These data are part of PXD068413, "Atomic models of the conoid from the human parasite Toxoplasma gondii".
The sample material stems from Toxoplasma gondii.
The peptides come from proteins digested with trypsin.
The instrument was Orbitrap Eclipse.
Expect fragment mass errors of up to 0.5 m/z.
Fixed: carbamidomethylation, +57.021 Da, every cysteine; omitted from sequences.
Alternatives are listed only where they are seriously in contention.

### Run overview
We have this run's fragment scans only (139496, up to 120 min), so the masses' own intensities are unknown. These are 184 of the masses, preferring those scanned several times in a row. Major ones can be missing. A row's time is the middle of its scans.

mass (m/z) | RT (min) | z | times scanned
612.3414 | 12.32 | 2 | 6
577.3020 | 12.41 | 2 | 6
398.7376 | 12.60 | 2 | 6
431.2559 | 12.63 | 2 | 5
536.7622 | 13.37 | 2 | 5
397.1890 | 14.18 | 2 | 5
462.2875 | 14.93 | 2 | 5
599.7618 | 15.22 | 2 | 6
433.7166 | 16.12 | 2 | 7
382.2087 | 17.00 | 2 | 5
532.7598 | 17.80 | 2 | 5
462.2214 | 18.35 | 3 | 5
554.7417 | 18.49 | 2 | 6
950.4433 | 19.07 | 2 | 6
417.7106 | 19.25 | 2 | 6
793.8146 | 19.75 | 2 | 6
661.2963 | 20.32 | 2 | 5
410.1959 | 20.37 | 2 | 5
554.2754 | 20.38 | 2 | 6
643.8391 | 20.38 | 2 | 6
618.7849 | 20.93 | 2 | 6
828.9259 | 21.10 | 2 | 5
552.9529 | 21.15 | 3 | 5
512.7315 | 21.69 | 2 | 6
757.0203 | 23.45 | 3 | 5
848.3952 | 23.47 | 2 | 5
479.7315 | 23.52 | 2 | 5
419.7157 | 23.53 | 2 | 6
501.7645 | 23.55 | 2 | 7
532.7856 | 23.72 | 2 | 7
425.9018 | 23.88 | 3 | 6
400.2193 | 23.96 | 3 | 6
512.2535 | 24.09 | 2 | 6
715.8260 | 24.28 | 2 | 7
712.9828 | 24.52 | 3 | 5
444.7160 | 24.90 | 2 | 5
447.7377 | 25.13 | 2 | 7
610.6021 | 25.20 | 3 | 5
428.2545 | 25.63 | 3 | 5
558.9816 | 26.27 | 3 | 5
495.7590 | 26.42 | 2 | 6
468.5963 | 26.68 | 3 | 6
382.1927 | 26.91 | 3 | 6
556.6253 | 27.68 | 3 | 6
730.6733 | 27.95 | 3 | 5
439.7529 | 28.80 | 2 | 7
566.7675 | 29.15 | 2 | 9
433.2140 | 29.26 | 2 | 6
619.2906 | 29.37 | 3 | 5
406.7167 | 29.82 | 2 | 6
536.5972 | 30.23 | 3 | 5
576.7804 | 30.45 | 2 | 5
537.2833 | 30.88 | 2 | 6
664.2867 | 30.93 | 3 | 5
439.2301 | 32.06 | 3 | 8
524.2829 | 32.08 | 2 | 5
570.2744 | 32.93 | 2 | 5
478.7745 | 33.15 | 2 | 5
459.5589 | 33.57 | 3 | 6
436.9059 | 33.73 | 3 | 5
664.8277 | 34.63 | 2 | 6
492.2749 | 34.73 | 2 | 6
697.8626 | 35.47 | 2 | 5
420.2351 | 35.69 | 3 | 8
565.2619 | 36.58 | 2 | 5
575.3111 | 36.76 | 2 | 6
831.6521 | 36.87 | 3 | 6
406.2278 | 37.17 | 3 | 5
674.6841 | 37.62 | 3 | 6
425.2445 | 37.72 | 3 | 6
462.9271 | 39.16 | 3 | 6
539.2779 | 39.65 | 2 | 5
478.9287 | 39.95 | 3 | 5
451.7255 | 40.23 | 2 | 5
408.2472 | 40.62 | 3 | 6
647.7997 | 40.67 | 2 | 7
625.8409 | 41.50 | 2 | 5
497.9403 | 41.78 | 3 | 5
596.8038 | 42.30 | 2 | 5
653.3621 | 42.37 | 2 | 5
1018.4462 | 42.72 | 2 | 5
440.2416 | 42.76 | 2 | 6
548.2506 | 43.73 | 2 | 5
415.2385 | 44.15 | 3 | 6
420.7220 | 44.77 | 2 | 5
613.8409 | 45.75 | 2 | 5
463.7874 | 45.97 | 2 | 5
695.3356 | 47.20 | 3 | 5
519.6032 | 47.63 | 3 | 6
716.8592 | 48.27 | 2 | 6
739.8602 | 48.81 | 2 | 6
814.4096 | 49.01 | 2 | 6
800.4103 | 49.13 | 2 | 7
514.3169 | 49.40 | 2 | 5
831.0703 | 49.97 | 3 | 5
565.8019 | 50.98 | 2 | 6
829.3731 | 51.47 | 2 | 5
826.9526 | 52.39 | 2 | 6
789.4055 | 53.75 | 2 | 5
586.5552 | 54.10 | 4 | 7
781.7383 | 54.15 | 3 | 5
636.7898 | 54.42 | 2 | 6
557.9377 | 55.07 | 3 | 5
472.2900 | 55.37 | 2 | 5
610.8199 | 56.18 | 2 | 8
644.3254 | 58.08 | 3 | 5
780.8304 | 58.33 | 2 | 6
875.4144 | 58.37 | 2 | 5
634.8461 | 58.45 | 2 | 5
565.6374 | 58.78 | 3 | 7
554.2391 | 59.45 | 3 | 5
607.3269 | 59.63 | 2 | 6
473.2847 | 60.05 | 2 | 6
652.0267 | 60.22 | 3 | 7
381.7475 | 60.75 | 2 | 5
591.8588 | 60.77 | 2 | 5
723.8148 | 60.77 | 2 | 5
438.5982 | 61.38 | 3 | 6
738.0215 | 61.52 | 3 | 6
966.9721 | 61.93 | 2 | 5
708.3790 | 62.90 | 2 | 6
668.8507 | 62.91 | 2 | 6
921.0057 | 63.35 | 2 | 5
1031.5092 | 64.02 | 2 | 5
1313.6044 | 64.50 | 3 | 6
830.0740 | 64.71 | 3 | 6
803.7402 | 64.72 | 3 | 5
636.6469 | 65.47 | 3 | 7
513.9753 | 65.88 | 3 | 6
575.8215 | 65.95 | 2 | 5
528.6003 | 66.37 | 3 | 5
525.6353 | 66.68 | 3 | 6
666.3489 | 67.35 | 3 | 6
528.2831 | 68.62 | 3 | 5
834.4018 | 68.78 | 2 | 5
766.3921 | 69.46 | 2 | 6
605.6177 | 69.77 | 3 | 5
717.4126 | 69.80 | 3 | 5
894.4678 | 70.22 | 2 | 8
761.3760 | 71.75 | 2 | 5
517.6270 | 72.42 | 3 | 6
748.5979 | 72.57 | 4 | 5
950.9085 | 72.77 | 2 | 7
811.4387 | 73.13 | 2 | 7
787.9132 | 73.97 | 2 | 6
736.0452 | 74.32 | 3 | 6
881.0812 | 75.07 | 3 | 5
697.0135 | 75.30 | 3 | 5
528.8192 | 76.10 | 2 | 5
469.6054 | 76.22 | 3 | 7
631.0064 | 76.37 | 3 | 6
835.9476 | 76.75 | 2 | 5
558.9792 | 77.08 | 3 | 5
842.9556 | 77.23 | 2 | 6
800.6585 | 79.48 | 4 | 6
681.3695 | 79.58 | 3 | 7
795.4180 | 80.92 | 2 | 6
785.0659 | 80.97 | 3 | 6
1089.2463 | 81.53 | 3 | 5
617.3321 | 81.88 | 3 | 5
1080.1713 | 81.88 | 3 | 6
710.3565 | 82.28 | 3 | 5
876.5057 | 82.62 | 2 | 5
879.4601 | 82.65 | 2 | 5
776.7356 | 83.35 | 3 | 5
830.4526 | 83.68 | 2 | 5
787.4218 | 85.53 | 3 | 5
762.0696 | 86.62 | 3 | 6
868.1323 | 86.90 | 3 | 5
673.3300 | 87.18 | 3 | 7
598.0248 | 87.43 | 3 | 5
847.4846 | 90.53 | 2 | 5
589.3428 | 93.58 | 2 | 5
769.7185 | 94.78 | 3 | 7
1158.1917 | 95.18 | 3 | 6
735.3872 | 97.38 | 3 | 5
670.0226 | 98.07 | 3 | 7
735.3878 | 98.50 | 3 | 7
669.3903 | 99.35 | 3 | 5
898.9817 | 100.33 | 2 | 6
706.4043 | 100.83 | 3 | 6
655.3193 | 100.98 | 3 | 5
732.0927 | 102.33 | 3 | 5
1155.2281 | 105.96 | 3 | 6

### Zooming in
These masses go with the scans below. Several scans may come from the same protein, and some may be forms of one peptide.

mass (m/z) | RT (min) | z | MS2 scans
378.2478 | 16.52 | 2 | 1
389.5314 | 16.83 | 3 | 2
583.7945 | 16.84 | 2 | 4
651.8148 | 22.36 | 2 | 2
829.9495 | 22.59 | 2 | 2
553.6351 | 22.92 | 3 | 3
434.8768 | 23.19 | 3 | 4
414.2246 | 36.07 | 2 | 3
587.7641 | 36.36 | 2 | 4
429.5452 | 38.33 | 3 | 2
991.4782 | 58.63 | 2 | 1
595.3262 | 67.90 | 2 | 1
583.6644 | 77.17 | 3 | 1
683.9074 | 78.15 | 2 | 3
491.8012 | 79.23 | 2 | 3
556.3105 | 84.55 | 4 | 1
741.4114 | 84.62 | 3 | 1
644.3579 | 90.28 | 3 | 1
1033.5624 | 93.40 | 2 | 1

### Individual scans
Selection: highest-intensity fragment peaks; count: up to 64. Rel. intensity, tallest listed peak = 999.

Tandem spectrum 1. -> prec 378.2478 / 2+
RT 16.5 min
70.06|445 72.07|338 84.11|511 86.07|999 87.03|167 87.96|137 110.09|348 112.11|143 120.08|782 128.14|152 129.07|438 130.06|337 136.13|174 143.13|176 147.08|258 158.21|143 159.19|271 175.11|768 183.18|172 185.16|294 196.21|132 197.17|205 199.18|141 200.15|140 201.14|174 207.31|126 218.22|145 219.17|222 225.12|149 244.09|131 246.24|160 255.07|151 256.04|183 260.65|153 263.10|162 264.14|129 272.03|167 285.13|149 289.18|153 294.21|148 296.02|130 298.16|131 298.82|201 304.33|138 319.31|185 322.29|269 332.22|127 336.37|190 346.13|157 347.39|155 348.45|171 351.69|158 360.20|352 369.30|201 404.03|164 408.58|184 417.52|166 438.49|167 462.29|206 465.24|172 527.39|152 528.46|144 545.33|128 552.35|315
Peak annotations: nothing assigned
Best candidate: no peptide assigned

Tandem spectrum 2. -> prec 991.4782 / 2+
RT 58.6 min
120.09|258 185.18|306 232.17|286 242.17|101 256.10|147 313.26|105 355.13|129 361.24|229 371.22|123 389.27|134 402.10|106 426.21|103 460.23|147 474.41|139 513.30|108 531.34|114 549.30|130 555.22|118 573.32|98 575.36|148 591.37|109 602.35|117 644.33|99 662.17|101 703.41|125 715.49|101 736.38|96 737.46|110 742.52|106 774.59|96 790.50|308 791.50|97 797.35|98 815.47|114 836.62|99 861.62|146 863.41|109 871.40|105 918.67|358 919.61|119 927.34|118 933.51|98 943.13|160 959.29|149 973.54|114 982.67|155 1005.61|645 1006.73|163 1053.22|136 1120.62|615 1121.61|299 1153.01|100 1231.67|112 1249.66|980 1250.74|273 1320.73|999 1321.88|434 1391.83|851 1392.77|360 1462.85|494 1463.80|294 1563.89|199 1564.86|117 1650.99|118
Peak annotations: 232.17 is y2, 361.24 is y3, 474.41 is y4, 575.36 is y5, 703.41 is y6, 790.50 is y7, 861.62 is y8, 918.67 is y9, 1005.61 is y10, 1120.62 is y11, 1249.66 is y12, 1320.73 is y13, 1391.83 is y14, 1462.85 is y15, 1563.89 is y16, 1650.99 is y17, 185.18 is b2, 591.37 is b6, 1121.61 is b12, 1231.67 is y12-H2O, 573.32 is b6-H2O, 644.33 is b7-H2O, 715.49 is b8-H2O, 982.67 is prec-H2O^2+, 120.09 is imm F, 791.50 is y7 isotope, 919.61 is y9 isotope, 1006.73 is y10 isotope, 1250.74 is y12 isotope, 1321.88 is y13 isotope, 1392.77 is y14 isotope, 1463.80 is y15 isotope, 1564.86 is y16 isotope
Best candidate: IAFSTAAAEDSGASQTLEGR
Confidence: 0.99
From: ATP synthase F1, delta subunit protein (TGME49_284540, A0A125YKG0)

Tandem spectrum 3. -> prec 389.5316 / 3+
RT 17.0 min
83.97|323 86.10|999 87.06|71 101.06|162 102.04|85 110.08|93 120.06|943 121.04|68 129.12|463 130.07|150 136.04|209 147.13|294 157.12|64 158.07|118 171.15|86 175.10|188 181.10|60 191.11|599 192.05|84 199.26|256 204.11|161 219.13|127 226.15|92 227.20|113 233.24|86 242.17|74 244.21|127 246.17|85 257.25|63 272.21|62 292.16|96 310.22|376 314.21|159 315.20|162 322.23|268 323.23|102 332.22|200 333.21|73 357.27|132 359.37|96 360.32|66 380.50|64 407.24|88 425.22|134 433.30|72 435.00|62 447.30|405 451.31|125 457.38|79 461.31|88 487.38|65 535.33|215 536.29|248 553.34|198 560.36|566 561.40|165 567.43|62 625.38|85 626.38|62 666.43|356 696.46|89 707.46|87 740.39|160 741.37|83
Peak annotations: 175.10 is y1, 322.23 is y2, 451.31 is y3, 226.15 is y3^2+, 625.38 is y5, 740.39 is y6, 435.00 is y7^2+, 315.20 is b6^2+, 157.12 is y1-H2O, 433.30 is y3-H2O, 158.07 is a2 or y1-NH3, 86.10 is imm L/I, 120.06 is imm F, 741.37 is y6 isotope
Best candidate: NALKDSSEFR
Confidence: 0.99
From: ATP synthase F1, delta subunit protein (TGME49_284540, A0A125YKG0)

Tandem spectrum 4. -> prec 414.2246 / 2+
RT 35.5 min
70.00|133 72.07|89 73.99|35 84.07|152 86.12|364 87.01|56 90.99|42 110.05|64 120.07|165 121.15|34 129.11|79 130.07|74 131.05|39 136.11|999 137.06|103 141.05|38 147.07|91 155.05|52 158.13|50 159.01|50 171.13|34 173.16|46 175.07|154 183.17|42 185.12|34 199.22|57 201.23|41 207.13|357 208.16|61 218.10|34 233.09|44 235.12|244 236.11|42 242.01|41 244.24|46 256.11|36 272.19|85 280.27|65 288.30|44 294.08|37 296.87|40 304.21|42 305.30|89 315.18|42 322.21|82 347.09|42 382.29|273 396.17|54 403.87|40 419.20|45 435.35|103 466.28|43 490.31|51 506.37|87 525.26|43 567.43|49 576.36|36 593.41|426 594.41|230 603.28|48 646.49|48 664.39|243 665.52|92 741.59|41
Peak annotations: 175.07 is y1, 435.35 is y3, 506.37 is y4, 593.41 is y5, 664.39 is y6, 235.12 is b2, 158.13 is y1-NH3, 305.30 is y2-NH3, 576.36 is y5-NH3, 646.49 is y6-H2O, 207.13 is a2, 322.21 is b3 or y2, 86.12 is imm L/I, 120.07 is imm F, 665.52 is y6 isotope
Best candidate: YASALFR
Confidence: 0.98
From: ATP synthase F1, delta subunit protein (TGME49_284540, A0A125YKG0)

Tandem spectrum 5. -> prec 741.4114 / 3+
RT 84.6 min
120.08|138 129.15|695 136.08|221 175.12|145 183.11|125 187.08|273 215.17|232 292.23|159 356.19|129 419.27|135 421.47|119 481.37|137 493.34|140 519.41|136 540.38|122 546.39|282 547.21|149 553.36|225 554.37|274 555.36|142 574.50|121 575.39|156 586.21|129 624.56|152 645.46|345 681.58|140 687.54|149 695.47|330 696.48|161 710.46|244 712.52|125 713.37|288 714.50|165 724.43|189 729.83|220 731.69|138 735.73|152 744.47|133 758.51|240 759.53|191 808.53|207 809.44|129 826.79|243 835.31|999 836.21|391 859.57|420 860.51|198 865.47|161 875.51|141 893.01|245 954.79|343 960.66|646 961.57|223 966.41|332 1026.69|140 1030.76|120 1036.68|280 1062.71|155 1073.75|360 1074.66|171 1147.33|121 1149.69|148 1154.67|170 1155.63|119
Peak annotations: 175.12 is y1, 546.39 is y4, 645.46 is y5, 758.51 is y6, 859.57 is y7, 960.66 is y8, 1073.75 is y9, 835.31 is y15^2+, 966.41 is y17^2+, 292.23 is b2, 554.37 is b4, 865.47 is b7, 1036.68 is b9, 1149.69 is b10, 575.39 is b10^2+, 735.73 is prec-H2O^3+, 120.08 is imm F, 136.08 is imm Y, 860.51 is y7 isotope, 961.57 is y8 isotope, 1074.66 is y9 isotope
Best candidate: YKFDPLTGNLLTTLVENKR
Confidence: 0.99
From: ATP synthase F1, delta subunit protein (TGME49_284540, A0A125YKG0)

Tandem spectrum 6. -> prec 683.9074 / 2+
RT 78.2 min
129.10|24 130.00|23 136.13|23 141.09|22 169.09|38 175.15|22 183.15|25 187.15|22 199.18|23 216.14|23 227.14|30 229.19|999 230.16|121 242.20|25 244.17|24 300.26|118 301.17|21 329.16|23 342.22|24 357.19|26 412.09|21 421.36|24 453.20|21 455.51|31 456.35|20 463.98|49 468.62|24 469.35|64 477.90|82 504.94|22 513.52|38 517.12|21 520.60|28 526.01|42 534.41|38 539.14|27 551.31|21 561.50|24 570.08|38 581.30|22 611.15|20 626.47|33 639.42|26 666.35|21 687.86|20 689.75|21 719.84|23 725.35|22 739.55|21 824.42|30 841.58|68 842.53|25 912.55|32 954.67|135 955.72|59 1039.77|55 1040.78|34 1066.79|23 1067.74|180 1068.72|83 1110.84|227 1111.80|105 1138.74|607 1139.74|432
Peak annotations: 300.26 is y3, 1138.74 is y10, 626.47 is b5, 841.58 is b7, 954.67 is b8, 477.90 is b8^2+, 1067.74 is b9, 824.42 is b7-NH3, 229.19 is y2 or b2, 842.53 is b7 isotope, 955.72 is b8 isotope, 1068.72 is b9 isotope, 1139.74 is y10 isotope
Best candidate: LDRLQSQLLAPL
Confidence: 0.99
From: ATP synthase F1, delta subunit protein (TGME49_284540, A0A125YKG0)

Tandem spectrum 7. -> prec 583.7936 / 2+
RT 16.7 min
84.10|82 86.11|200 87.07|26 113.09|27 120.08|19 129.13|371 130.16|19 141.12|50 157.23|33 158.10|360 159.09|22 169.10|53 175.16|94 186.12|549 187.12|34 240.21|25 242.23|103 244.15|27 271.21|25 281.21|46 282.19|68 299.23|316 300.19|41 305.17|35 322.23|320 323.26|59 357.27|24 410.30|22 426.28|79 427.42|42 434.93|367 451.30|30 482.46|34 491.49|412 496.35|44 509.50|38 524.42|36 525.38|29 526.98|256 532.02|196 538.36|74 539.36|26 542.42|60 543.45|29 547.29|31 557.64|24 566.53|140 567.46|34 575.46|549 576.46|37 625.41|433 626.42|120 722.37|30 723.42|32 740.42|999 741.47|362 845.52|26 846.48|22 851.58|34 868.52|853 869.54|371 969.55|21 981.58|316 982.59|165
Same neutral mass as scan 3, at another charge and at about the same time. Recurring here: scan 3's y1, y2, y3, y5, y6 and y7^2+.
Peak annotations: 175.16 is y1, 322.23 is y2, 451.30 is y3, 538.36 is y4, 625.41 is y5, 740.42 is y6, 868.52 is y7, 434.93 is y7^2+, 981.58 is y8, 491.49 is y8^2+, 526.98 is y9^2+, 186.12 is b2, 299.23 is b3, 542.42 is b5, 845.52 is b8, 157.23 is y1-H2O, 722.37 is y6-H2O, 723.42 is y6-NH3, 169.10 is b2-NH3, 281.21 is b3-H2O, 282.19 is b3-NH3, 410.30 is b4-NH3, 524.42 is b5-H2O, 158.10 is a2, 271.21 is a3, 86.11 is imm L/I, 120.08 is imm F, 539.36 is y4 isotope, 543.45 is b5 isotope, 626.42 is y5 isotope, 741.47 is y6 isotope, 869.54 is y7 isotope, 982.59 is y8 isotope
Best candidate: NALKDSSEFR
Confidence: 0.99
From: ATP synthase F1, delta subunit protein (TGME49_284540, A0A125YKG0)

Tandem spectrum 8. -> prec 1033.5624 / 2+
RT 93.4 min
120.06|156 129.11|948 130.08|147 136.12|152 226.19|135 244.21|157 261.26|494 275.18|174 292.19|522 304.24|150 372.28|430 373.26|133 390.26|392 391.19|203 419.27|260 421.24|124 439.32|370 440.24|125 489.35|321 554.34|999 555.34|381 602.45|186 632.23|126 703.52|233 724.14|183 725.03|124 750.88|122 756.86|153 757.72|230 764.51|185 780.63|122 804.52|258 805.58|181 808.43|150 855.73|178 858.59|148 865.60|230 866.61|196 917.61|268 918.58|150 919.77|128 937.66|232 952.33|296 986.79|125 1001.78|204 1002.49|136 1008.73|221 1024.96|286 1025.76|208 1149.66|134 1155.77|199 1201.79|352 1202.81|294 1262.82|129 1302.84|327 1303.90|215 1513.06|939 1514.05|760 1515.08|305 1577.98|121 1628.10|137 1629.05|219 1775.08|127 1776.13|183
Compared with scan 5, the neutral mass is about 156.10 Da lighter. The peaks in common include scan 5's b2, b4, b7 and b10. Moved by the same mass: scan 5's y4 to 390.26 (y3 here), y5 to 489.35 (y4 here), y6 to 602.45 (y5 here), y7 to 703.52 (y6 here), y8 to 804.52 (y7 here).
Peak annotations: 261.26 is y2, 390.26 is y3, 489.35 is y4, 602.45 is y5, 703.52 is y6, 804.52 is y7, 917.61 is y8, 1201.79 is y11, 1302.84 is y12, 1513.06 is y14, 1628.10 is y15, 1775.08 is y16, 952.33 is y17^2+, 292.19 is b2, 439.32 is b3, 554.34 is b4, 764.51 is b6, 865.60 is b7, 1149.66 is b10, 1262.82 is b11, 1577.98 is b14, 129.11 is y1-H2O, 244.21 is y2-NH3, 372.28 is y3-H2O, 275.18 is b2-NH3, 421.24 is b3-H2O, 1024.96 is prec-H2O^2+, 120.06 is imm F, 440.24 is b3 isotope, 555.34 is b4 isotope, 918.58 is y8 isotope, 1202.81 is y11 isotope, 1303.90 is y12 isotope, 1514.05 is y14 isotope
Best candidate: YKFDPLTGNLLTTLVENK
Confidence: 0.99
From: ATP synthase F1, delta subunit protein (TGME49_284540, A0A125YKG0)

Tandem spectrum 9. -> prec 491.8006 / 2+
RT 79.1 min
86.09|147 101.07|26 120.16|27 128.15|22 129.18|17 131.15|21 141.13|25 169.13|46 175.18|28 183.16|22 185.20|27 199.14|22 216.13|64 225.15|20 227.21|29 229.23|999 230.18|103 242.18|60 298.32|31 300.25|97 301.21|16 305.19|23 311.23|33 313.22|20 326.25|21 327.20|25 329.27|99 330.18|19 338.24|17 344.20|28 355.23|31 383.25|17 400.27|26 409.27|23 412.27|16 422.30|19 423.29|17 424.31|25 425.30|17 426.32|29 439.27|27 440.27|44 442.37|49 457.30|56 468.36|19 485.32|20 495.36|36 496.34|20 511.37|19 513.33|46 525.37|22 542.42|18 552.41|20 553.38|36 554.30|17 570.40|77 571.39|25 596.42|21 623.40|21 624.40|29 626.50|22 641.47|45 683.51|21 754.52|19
Against scan 6, the neutral mass is about 384.21 Da lighter. Recurring here: that scan's y3. Shifted by that mass: scan 6's b5 to 242.18 (b2 here), b7 to 457.30 (b4 here), b8 to 570.40 (b5 here), b9 to 683.51 (b6 here).
Peak annotations: 229.23 is y2, 300.25 is y3, 242.18 is b2, 329.27 is b3, 457.30 is b4, 570.40 is b5, 683.51 is b6, 754.52 is b7, 311.23 is b3-H2O, 439.27 is b4-H2O, 440.27 is b4-NH3, 552.41 is b5-H2O, 553.38 is b5-NH3, 554.30 is b5-NH3 isotope, 571.39 is b5 isotope
Best candidate: LQSQLLAPL
Confidence: 0.99
From: ATP synthase F1, delta subunit protein (TGME49_284540, A0A125YKG0)

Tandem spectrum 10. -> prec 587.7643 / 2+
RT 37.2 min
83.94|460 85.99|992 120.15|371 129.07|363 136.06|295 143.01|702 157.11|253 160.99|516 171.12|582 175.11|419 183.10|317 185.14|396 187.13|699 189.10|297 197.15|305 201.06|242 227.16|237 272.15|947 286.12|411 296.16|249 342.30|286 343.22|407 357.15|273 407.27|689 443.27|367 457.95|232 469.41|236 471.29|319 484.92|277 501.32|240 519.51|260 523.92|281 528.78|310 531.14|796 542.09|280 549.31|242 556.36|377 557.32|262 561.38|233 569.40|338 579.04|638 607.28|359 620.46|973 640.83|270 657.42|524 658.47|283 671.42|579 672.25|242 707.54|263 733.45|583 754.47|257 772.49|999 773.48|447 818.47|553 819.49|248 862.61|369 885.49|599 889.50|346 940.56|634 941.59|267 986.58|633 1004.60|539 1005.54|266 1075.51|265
Peak annotations: 175.11 is y1, 556.36 is y4, 671.42 is y5, 818.47 is y6, 889.50 is y7, 1004.60 is y8, 1075.51 is y9, 171.12 is b2, 286.12 is b3, 357.15 is b4, 157.11 is y1-H2O, 143.01 is a2, 579.04 is prec-H2O^2+, 120.15 is imm F, 136.06 is imm Y, 672.25 is y5 isotope, 819.49 is y6 isotope, 1005.54 is y8 isotope
Best candidate: VADAFDAM[Oxidation]YR
Confidence: 0.99
From: ATP synthase F1, delta subunit protein (TGME49_284540, A0A125YKG0)

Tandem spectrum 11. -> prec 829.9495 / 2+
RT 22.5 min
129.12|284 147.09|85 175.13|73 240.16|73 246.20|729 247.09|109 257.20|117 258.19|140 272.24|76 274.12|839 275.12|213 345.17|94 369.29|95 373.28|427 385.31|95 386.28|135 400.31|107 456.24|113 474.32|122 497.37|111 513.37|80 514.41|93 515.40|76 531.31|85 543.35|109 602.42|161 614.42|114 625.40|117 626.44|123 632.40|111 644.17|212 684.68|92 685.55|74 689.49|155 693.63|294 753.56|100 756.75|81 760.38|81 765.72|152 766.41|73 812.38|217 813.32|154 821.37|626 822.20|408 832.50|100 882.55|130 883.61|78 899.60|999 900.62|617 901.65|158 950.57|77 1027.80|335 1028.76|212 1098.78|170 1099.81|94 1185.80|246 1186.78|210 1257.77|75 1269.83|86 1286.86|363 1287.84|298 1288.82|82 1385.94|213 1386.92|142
Peak annotations: 147.09 is y1, 531.31 is y4, 602.42 is y5, 689.49 is y6, 899.60 is y8, 1027.80 is y9, 1098.78 is y10, 1185.80 is y11, 1286.86 is y12, 644.17 is y12^2+, 1385.94 is y13, 693.63 is y13^2+, 274.12 is b2, 373.28 is b3, 474.32 is b4, 632.40 is b6, 760.38 is b7, 258.19 is y2-NH3, 385.31 is y3-H2O, 386.28 is y3-NH3, 513.37 is y4-H2O, 882.55 is y8-NH3, 1269.83 is y12-NH3, 543.35 is b5-H2O, 614.42 is b6-H2O, 246.20 is a2, 345.17 is a3, 257.20 is y2-H2O or b2-NH3, 514.41 is y4-NH3 or y9^2+, 821.37 is prec-H2O^2+, 883.61 is y8-NH3 isotope, 900.62 is y8 isotope, 1028.76 is y9 isotope, 1099.81 is y10 isotope, 1186.78 is y11 isotope, 1287.84 is y12 isotope, 1386.92 is y13 isotope
Best candidate: CLVTSAKPLSAQQQK
Confidence: 0.99
From: ATP synthase F1, delta subunit protein (TGME49_284540, A0A125YKG0)

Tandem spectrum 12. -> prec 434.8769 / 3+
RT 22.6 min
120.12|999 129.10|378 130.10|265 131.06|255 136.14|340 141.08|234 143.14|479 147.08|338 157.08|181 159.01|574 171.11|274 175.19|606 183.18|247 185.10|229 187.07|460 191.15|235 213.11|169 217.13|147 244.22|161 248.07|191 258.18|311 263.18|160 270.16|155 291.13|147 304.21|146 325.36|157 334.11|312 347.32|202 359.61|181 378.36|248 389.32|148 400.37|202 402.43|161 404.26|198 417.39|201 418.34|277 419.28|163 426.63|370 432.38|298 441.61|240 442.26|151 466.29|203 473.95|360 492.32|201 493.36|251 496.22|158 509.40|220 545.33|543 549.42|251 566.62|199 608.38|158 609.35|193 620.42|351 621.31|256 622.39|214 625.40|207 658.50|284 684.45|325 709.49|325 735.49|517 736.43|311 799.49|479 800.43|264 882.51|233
Relative to scan 10, the neutral mass is about 128.09 Da heavier. The peaks in common include scan 10's b2. Shifted by that mass: that scan's y4 to 684.45 (y5 here), y5 to 799.49 (y6 here).
Peak annotations: 147.08 is y1, 466.29 is y3, 684.45 is y5, 799.49 is y6, 400.37 is y6^2+, 473.95 is y7^2+, 509.40 is y8^2+, 171.11 is b2, 129.10 is y1-H2O, 143.14 is a2, 258.18 is a3, 120.12 is imm F, 136.14 is imm Y, 800.43 is y6 isotope
Best candidate: VADAFDAM[Oxidation]YRK
Confidence: 0.99
From: ATP synthase F1, delta subunit protein (TGME49_284540, A0A125YKG0)

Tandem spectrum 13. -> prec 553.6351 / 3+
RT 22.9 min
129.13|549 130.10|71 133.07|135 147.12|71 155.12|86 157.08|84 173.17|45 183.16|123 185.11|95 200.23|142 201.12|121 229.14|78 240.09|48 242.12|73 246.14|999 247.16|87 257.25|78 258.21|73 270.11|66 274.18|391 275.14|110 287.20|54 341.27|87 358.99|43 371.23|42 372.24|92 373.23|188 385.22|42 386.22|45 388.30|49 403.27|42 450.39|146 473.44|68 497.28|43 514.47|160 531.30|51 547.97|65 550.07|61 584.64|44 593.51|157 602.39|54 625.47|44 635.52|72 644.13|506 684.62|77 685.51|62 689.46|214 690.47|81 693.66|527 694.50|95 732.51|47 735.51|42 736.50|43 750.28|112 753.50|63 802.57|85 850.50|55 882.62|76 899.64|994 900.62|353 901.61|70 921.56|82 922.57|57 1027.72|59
Same neutral mass as scan 11, in a different charge state and at about the same time. Recurring here: that scan's y1, y4, y5, y6, y8, y9, y12^2+ and y13^2+.
Peak annotations: 147.12 is y1, 403.27 is y3, 531.30 is y4, 602.39 is y5, 689.46 is y6, 802.57 is y7, 899.64 is y8, 450.39 is y8^2+, 1027.72 is y9, 514.47 is y9^2+, 550.07 is y10^2+, 593.51 is y11^2+, 644.13 is y12^2+, 693.66 is y13^2+, 750.28 is y14^2+, 274.18 is b2, 373.23 is b3, 129.13 is y1-H2O, 386.22 is y3-NH3, 133.07 is a1, 246.14 is a2, 690.47 is y6 isotope, 900.62 is y8 isotope
Best candidate: CLVTSAKPLSAQQQK
Confidence: 0.99
From: ATP synthase F1, delta subunit protein (TGME49_284540, A0A125YKG0)

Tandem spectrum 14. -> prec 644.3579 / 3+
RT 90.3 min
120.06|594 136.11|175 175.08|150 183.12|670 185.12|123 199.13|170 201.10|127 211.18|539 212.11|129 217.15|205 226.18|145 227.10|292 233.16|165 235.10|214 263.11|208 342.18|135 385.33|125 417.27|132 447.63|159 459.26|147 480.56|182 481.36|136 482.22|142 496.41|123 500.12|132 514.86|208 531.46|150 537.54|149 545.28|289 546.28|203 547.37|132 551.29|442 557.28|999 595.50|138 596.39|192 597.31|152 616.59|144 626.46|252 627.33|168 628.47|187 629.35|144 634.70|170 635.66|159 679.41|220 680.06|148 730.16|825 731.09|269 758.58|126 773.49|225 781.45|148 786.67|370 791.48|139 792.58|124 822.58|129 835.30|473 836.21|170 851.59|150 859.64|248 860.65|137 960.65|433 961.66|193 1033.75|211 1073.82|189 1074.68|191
Compared with scan 5, the neutral mass is about 291.16 Da lighter. Recurring here: that scan's y1, y6, y7, y8, y9 and y15^2+. Moved by the same mass: scan 5's b4 to 263.11 (b2 here).
Peak annotations: 175.08 is y1, 417.27 is y3, 758.58 is y6, 859.64 is y7, 960.65 is y8, 1073.82 is y9, 537.54 is y9^2+, 679.41 is y12^2+, 730.16 is y13^2+, 786.67 is y14^2+, 835.30 is y15^2+, 557.28 is y15^3+, 263.11 is b2, 342.18 is b3-H2O, 235.10 is a2, 120.06 is imm F, 860.65 is y7 isotope, 961.66 is y8 isotope
Best candidate: FDPLTGNLLTTLVENKR
Confidence: 0.99
From: ATP synthase F1, delta subunit protein (TGME49_284540, A0A125YKG0)

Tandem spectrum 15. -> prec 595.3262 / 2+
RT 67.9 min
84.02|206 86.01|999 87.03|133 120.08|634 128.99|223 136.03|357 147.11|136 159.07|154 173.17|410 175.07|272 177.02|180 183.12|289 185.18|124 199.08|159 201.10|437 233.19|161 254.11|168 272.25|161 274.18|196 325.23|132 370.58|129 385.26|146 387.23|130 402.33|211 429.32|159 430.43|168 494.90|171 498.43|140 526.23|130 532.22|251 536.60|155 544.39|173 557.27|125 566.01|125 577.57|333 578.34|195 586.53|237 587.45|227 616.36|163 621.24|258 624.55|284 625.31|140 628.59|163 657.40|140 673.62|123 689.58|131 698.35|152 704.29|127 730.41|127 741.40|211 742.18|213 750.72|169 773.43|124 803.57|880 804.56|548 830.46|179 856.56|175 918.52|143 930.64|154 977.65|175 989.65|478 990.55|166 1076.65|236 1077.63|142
Peak annotations: 147.11 is y1, 430.43 is y4, 577.57 is y5, 803.57 is y7, 402.33 is y7^2+, 918.52 is y8, 989.65 is y9, 1076.65 is y10, 201.10 is b2, 272.25 is b3, 387.23 is b4, 930.64 is b9, 183.12 is b2-H2O, 173.17 is a2, 586.53 is prec-H2O^2+, 120.08 is imm F, 804.56 is y7 isotope, 990.55 is y9 isotope, 1077.63 is y10 isotope
Best candidate: LSADPEFGILK
Confidence: 0.95
From: C2 domain-containing protein (TGRH88_030250, A0A7J6K9S4)

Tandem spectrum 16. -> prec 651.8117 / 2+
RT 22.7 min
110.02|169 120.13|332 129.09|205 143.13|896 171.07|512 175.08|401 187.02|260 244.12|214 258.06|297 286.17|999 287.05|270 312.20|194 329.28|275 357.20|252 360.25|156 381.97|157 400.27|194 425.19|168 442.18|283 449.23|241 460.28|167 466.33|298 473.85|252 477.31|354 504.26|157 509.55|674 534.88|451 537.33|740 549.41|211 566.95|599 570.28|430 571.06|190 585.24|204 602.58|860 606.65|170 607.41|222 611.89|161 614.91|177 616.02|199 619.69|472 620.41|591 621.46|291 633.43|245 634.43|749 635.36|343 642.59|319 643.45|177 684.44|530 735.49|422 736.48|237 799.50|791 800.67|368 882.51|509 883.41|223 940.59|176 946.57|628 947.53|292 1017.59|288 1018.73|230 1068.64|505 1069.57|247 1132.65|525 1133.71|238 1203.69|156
Same neutral mass as scan 12, at another charge and at about the same time. The peaks in common include that scan's y3, y5, y6, y6^2+, y7^2+ and y8^2+.
Peak annotations: 466.33 is y3, 684.44 is y5, 799.50 is y6, 400.27 is y6^2+, 946.57 is y7, 473.85 is y7^2+, 1017.59 is y8, 509.55 is y8^2+, 1132.65 is y9, 566.95 is y9^2+, 1203.69 is y10, 602.58 is y10^2+, 286.17 is b3, 357.20 is b4, 504.26 is b5, 143.13 is a2, 329.28 is a4, 642.59 is prec-H2O^2+, 120.13 is imm F, 800.67 is y6 isotope, 947.53 is y7 isotope, 1018.73 is y8 isotope, 1133.71 is y9 isotope
Best candidate: VADAFDAM[Oxidation]YRK
Confidence: 0.99
From: ATP synthase F1, delta subunit protein (TGME49_284540, A0A125YKG0)

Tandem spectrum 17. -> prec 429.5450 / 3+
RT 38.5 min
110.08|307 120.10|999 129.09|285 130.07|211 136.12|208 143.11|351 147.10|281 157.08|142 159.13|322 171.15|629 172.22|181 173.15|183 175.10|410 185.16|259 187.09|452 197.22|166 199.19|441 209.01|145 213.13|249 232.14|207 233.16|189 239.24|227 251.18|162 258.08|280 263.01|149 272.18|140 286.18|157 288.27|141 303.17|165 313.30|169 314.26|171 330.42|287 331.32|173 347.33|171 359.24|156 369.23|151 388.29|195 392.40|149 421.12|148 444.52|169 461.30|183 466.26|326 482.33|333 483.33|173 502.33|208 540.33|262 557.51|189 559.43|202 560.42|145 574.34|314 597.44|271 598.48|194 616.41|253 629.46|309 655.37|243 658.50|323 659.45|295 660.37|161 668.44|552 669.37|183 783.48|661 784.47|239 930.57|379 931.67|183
Against scan 16, the neutral mass is about 16.00 Da lighter. The peaks in common include that scan's b3 and y3. Shifted by that mass, divided by the ion's charge: that scan's y5 to 668.44, y6 to 783.48, y6^2+ to 392.40, y7 to 930.57.
Peak annotations: 147.10 is y1, 303.17 is y2, 466.26 is y3, 597.44 is y4, 668.44 is y5, 783.48 is y6, 392.40 is y6^2+, 930.57 is y7, 171.15 is b2, 286.18 is b3, 143.11 is a2, 120.10 is imm F, 136.12 is imm Y, 669.37 is y5 isotope, 784.47 is y6 isotope, 931.67 is y7 isotope
Best candidate: VADAFDAMYRK
Confidence: 0.99
From: ATP synthase F1, delta subunit protein (TGME49_284540, A0A125YKG0)

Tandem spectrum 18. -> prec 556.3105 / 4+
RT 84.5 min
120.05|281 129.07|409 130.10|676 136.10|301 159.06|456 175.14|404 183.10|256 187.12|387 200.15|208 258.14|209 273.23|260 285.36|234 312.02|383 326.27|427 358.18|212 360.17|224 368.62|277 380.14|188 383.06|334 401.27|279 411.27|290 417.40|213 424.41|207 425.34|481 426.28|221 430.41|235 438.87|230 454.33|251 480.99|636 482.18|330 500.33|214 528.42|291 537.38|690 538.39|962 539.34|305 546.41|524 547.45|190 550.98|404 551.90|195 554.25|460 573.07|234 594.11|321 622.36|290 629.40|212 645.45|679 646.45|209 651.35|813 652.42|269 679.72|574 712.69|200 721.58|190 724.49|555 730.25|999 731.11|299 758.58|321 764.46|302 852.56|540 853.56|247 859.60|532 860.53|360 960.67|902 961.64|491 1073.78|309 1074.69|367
The same neutral mass as scan 5, in a different charge state and at about the same time. The peaks in common include scan 5's b4, y1, y4, y5, y6, y7 and y9.
Peak annotations: 175.14 is y1, 417.40 is y3, 546.41 is y4, 645.45 is y5, 758.58 is y6, 859.60 is y7, 430.41 is y7^2+, 1073.78 is y9, 537.38 is y9^2+, 594.11 is y10^2+, 679.72 is y12^2+, 730.25 is y13^2+, 554.25 is b4, 651.35 is b5, 326.27 is b5^2+, 764.46 is b6, 383.06 is b6^2+, 285.36 is y2-H2O, 411.27 is a3, 528.42 is y9-H2O^2+ or y4-H2O, 960.67 is y8 or b17^2+, 120.05 is imm F, 136.10 is imm Y, 547.45 is y4 isotope, 646.45 is y5 isotope, 652.42 is b5 isotope, 860.53 is y7 isotope
Best candidate: YKFDPLTGNLLTTLVENKR
Confidence: 0.99
From: ATP synthase F1, delta subunit protein (TGME49_284540, A0A125YKG0)

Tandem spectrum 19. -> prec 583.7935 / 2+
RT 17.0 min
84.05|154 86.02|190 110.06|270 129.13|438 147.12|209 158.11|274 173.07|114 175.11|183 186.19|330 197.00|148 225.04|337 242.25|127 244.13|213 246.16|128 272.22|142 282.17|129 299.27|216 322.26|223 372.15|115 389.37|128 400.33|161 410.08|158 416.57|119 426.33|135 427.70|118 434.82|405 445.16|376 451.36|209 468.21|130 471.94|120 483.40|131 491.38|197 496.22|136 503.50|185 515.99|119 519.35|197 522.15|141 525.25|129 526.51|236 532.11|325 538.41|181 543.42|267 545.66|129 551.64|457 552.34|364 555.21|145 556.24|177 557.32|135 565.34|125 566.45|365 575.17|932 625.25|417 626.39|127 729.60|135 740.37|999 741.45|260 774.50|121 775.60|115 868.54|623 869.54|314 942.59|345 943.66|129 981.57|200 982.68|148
Same precursor as scan 7 and at about the same time. Shared peaks include scan 7's y3, y4, y5, y6, y7, y7^2+, y8 and y8^2+.
Peak annotations: 175.11 is y1, 322.26 is y2, 451.36 is y3, 538.41 is y4, 625.25 is y5, 740.37 is y6, 868.54 is y7, 434.82 is y7^2+, 981.57 is y8, 491.38 is y8^2+, 186.19 is b2, 299.27 is b3, 282.17 is b3-NH3, 158.11 is a2 or y1-NH3, 575.17 is prec-H2O^2+, 626.39 is y5 isotope, 741.45 is y6 isotope, 869.54 is y7 isotope, 982.68 is y8 isotope
Best candidate: NALKDSSEFR
Confidence: 0.99
From: ATP synthase F1, delta subunit protein (TGME49_284540, A0A125YKG0)

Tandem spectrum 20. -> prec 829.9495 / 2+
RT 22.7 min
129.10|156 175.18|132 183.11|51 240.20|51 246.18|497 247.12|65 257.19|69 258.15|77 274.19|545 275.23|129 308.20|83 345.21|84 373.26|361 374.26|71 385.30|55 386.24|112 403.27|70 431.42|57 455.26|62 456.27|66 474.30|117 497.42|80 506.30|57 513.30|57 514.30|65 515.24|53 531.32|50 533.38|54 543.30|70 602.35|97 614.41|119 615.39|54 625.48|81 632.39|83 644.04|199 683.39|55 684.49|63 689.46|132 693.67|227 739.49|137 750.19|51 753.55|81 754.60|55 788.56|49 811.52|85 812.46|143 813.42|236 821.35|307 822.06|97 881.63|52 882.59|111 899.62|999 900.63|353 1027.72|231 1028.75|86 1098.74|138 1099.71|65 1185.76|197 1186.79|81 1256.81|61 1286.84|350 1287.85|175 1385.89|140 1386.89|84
Same precursor as scan 11 and at about the same time. Recurring here: that scan's y8, y9, y10, y11, y12, y12^2+, y13 and y13^2+.
Peak annotations: 275.23 is y2, 403.27 is y3, 531.32 is y4, 602.35 is y5, 689.46 is y6, 899.62 is y8, 1027.72 is y9, 1098.74 is y10, 1185.76 is y11, 1286.84 is y12, 644.04 is y12^2+, 1385.89 is y13, 693.67 is y13^2+, 750.19 is y14^2+, 274.19 is b2, 373.26 is b3, 474.30 is b4, 632.39 is b6, 1256.81 is b12, 129.10 is y1-H2O, 258.15 is y2-NH3, 385.30 is y3-H2O, 386.24 is y3-NH3, 513.30 is y4-H2O, 881.63 is y8-H2O, 882.59 is y8-NH3, 456.27 is b4-H2O, 543.30 is b5-H2O, 614.41 is b6-H2O, 246.18 is a2, 345.21 is a3, 533.38 is a5, 821.35 is prec-H2O^2+, 374.26 is b3 isotope, 900.63 is y8 isotope, 1028.75 is y9 isotope, 1099.71 is y10 isotope, 1186.79 is y11 isotope, 1287.85 is y12 isotope, 1386.89 is y13 isotope
Best candidate: CLVTSAKPLSAQQQK
Confidence: 0.99
From: ATP synthase F1, delta subunit protein (TGME49_284540, A0A125YKG0)

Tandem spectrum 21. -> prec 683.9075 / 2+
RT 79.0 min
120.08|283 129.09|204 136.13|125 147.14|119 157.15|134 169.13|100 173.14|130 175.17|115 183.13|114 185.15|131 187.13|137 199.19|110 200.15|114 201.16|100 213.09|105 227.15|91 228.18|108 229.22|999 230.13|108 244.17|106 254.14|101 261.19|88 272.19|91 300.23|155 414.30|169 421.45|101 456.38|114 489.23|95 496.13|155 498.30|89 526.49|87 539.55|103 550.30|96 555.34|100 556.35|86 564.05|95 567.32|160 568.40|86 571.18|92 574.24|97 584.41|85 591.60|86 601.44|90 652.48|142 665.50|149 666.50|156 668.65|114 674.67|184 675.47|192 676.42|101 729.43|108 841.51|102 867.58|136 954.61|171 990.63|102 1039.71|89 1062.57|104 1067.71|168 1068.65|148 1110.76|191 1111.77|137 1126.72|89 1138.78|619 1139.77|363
Same precursor as scan 6. The peaks in common include that scan's b7, b8, b9, y3 and y10.
Peak annotations: 300.23 is y3, 526.49 is y5, 1138.78 is y10, 498.30 is b4, 841.51 is b7, 954.61 is b8, 1067.71 is b9, 1039.71 is a9, 1110.76 is a10, 229.22 is y2 or b2, 1139.77 is y10 isotope
Best candidate: LDRLQSQLLAPL
Confidence: 0.98
From: ATP synthase F1, delta subunit protein (TGME49_284540, A0A125YKG0)

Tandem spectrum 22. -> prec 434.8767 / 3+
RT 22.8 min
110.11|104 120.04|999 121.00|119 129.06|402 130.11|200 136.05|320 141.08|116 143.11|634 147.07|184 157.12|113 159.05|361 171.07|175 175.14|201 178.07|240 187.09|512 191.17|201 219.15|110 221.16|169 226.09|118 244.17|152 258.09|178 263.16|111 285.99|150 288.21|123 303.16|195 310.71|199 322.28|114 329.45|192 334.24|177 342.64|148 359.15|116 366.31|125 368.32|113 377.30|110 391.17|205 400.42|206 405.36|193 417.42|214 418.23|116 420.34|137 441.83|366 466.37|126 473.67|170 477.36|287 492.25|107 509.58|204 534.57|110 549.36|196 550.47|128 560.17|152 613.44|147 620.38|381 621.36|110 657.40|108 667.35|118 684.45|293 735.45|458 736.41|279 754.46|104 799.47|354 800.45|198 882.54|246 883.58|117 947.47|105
Same neutral mass as scan 16, in a different charge state and at about the same time. Recurring here: that scan's b3, y3, y5, y6, y6^2+, y7^2+ and y8^2+.
Peak annotations: 147.07 is y1, 303.16 is y2, 466.37 is y3, 613.44 is y4, 684.45 is y5, 342.64 is y5^2+, 799.47 is y6, 400.42 is y6^2+, 473.67 is y7^2+, 509.58 is y8^2+, 171.07 is b2, 285.99 is b3, 129.06 is y1-H2O, 143.11 is a2, 258.09 is a3, 120.04 is imm F, 136.05 is imm Y, 800.45 is y6 isotope
Best candidate: VADAFDAM[Oxidation]YRK
Confidence: 0.99
From: ATP synthase F1, delta subunit protein (TGME49_284540, A0A125YKG0)

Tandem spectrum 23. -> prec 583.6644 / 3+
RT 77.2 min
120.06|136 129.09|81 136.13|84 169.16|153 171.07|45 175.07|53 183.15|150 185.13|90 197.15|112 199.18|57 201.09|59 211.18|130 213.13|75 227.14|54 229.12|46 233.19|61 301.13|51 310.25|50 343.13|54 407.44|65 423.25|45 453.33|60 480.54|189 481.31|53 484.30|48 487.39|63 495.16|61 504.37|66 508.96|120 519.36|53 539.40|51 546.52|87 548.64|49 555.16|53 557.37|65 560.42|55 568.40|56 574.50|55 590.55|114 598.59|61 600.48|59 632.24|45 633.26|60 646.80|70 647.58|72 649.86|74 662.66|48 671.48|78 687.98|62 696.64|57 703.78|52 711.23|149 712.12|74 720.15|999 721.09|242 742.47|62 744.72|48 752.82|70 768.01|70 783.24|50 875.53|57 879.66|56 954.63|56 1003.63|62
Peak annotations: nothing assigned
Best candidate: not identified

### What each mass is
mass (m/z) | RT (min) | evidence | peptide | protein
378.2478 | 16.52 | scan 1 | no label | -
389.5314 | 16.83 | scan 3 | NALKDSSEFR | ATP synthase F1, delta subunit protein (A0A125YKG0)
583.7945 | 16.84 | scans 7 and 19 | NALKDSSEFR | ATP synthase F1, delta subunit protein (A0A125YKG0)
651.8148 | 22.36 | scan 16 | VADAFDAM[Oxidation]YRK | ATP synthase F1, delta subunit protein (A0A125YKG0)
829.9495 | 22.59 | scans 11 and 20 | CLVTSAKPLSAQQQK | ATP synthase F1, delta subunit protein (A0A125YKG0)
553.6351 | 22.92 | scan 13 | CLVTSAKPLSAQQQK | ATP synthase F1, delta subunit protein (A0A125YKG0)
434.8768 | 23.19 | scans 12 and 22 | VADAFDAM[Oxidation]YRK | ATP synthase F1, delta subunit protein (A0A125YKG0)
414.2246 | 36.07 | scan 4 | YASALFR | ATP synthase F1, delta subunit protein (A0A125YKG0)
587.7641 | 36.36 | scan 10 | VADAFDAM[Oxidation]YR | ATP synthase F1, delta subunit protein (A0A125YKG0)
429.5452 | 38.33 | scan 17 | VADAFDAMYRK | ATP synthase F1, delta subunit protein (A0A125YKG0)
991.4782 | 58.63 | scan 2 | IAFSTAAAEDSGASQTLEGR | ATP synthase F1, delta subunit protein (A0A125YKG0)
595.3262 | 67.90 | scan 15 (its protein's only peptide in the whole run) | LSADPEFGILK | TGRH88_030250 (rests on one peptide)
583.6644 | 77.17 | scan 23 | no label | -
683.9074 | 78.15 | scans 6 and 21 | LDRLQSQLLAPL | ATP synthase F1, delta subunit protein (A0A125YKG0)
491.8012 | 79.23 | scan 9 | LQSQLLAPL | ATP synthase F1, delta subunit protein (A0A125YKG0)
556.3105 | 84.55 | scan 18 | YKFDPLTGNLLTTLVENKR | ATP synthase F1, delta subunit protein (A0A125YKG0)
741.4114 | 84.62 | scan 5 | YKFDPLTGNLLTTLVENKR | ATP synthase F1, delta subunit protein (A0A125YKG0)
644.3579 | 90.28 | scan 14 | FDPLTGNLLTTLVENKR | ATP synthase F1, delta subunit protein (A0A125YKG0)
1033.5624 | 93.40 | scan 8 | YKFDPLTGNLLTTLVENK | ATP synthase F1, delta subunit protein (A0A125YKG0)

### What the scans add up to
- Scans 2, 3, 4, 5, 6, 7, 8, 9, 10, 11, 12, 13, 14, 16, 17, 18, 19, 20, 21 and 22: 11 peptides of ATP synthase F1, delta subunit protein (TGME49_284540, A0A125YKG0). These scans cover residues 59-85, 105-114, 138-156, 163-173, 180-194 and 241-252 of its 252 residues.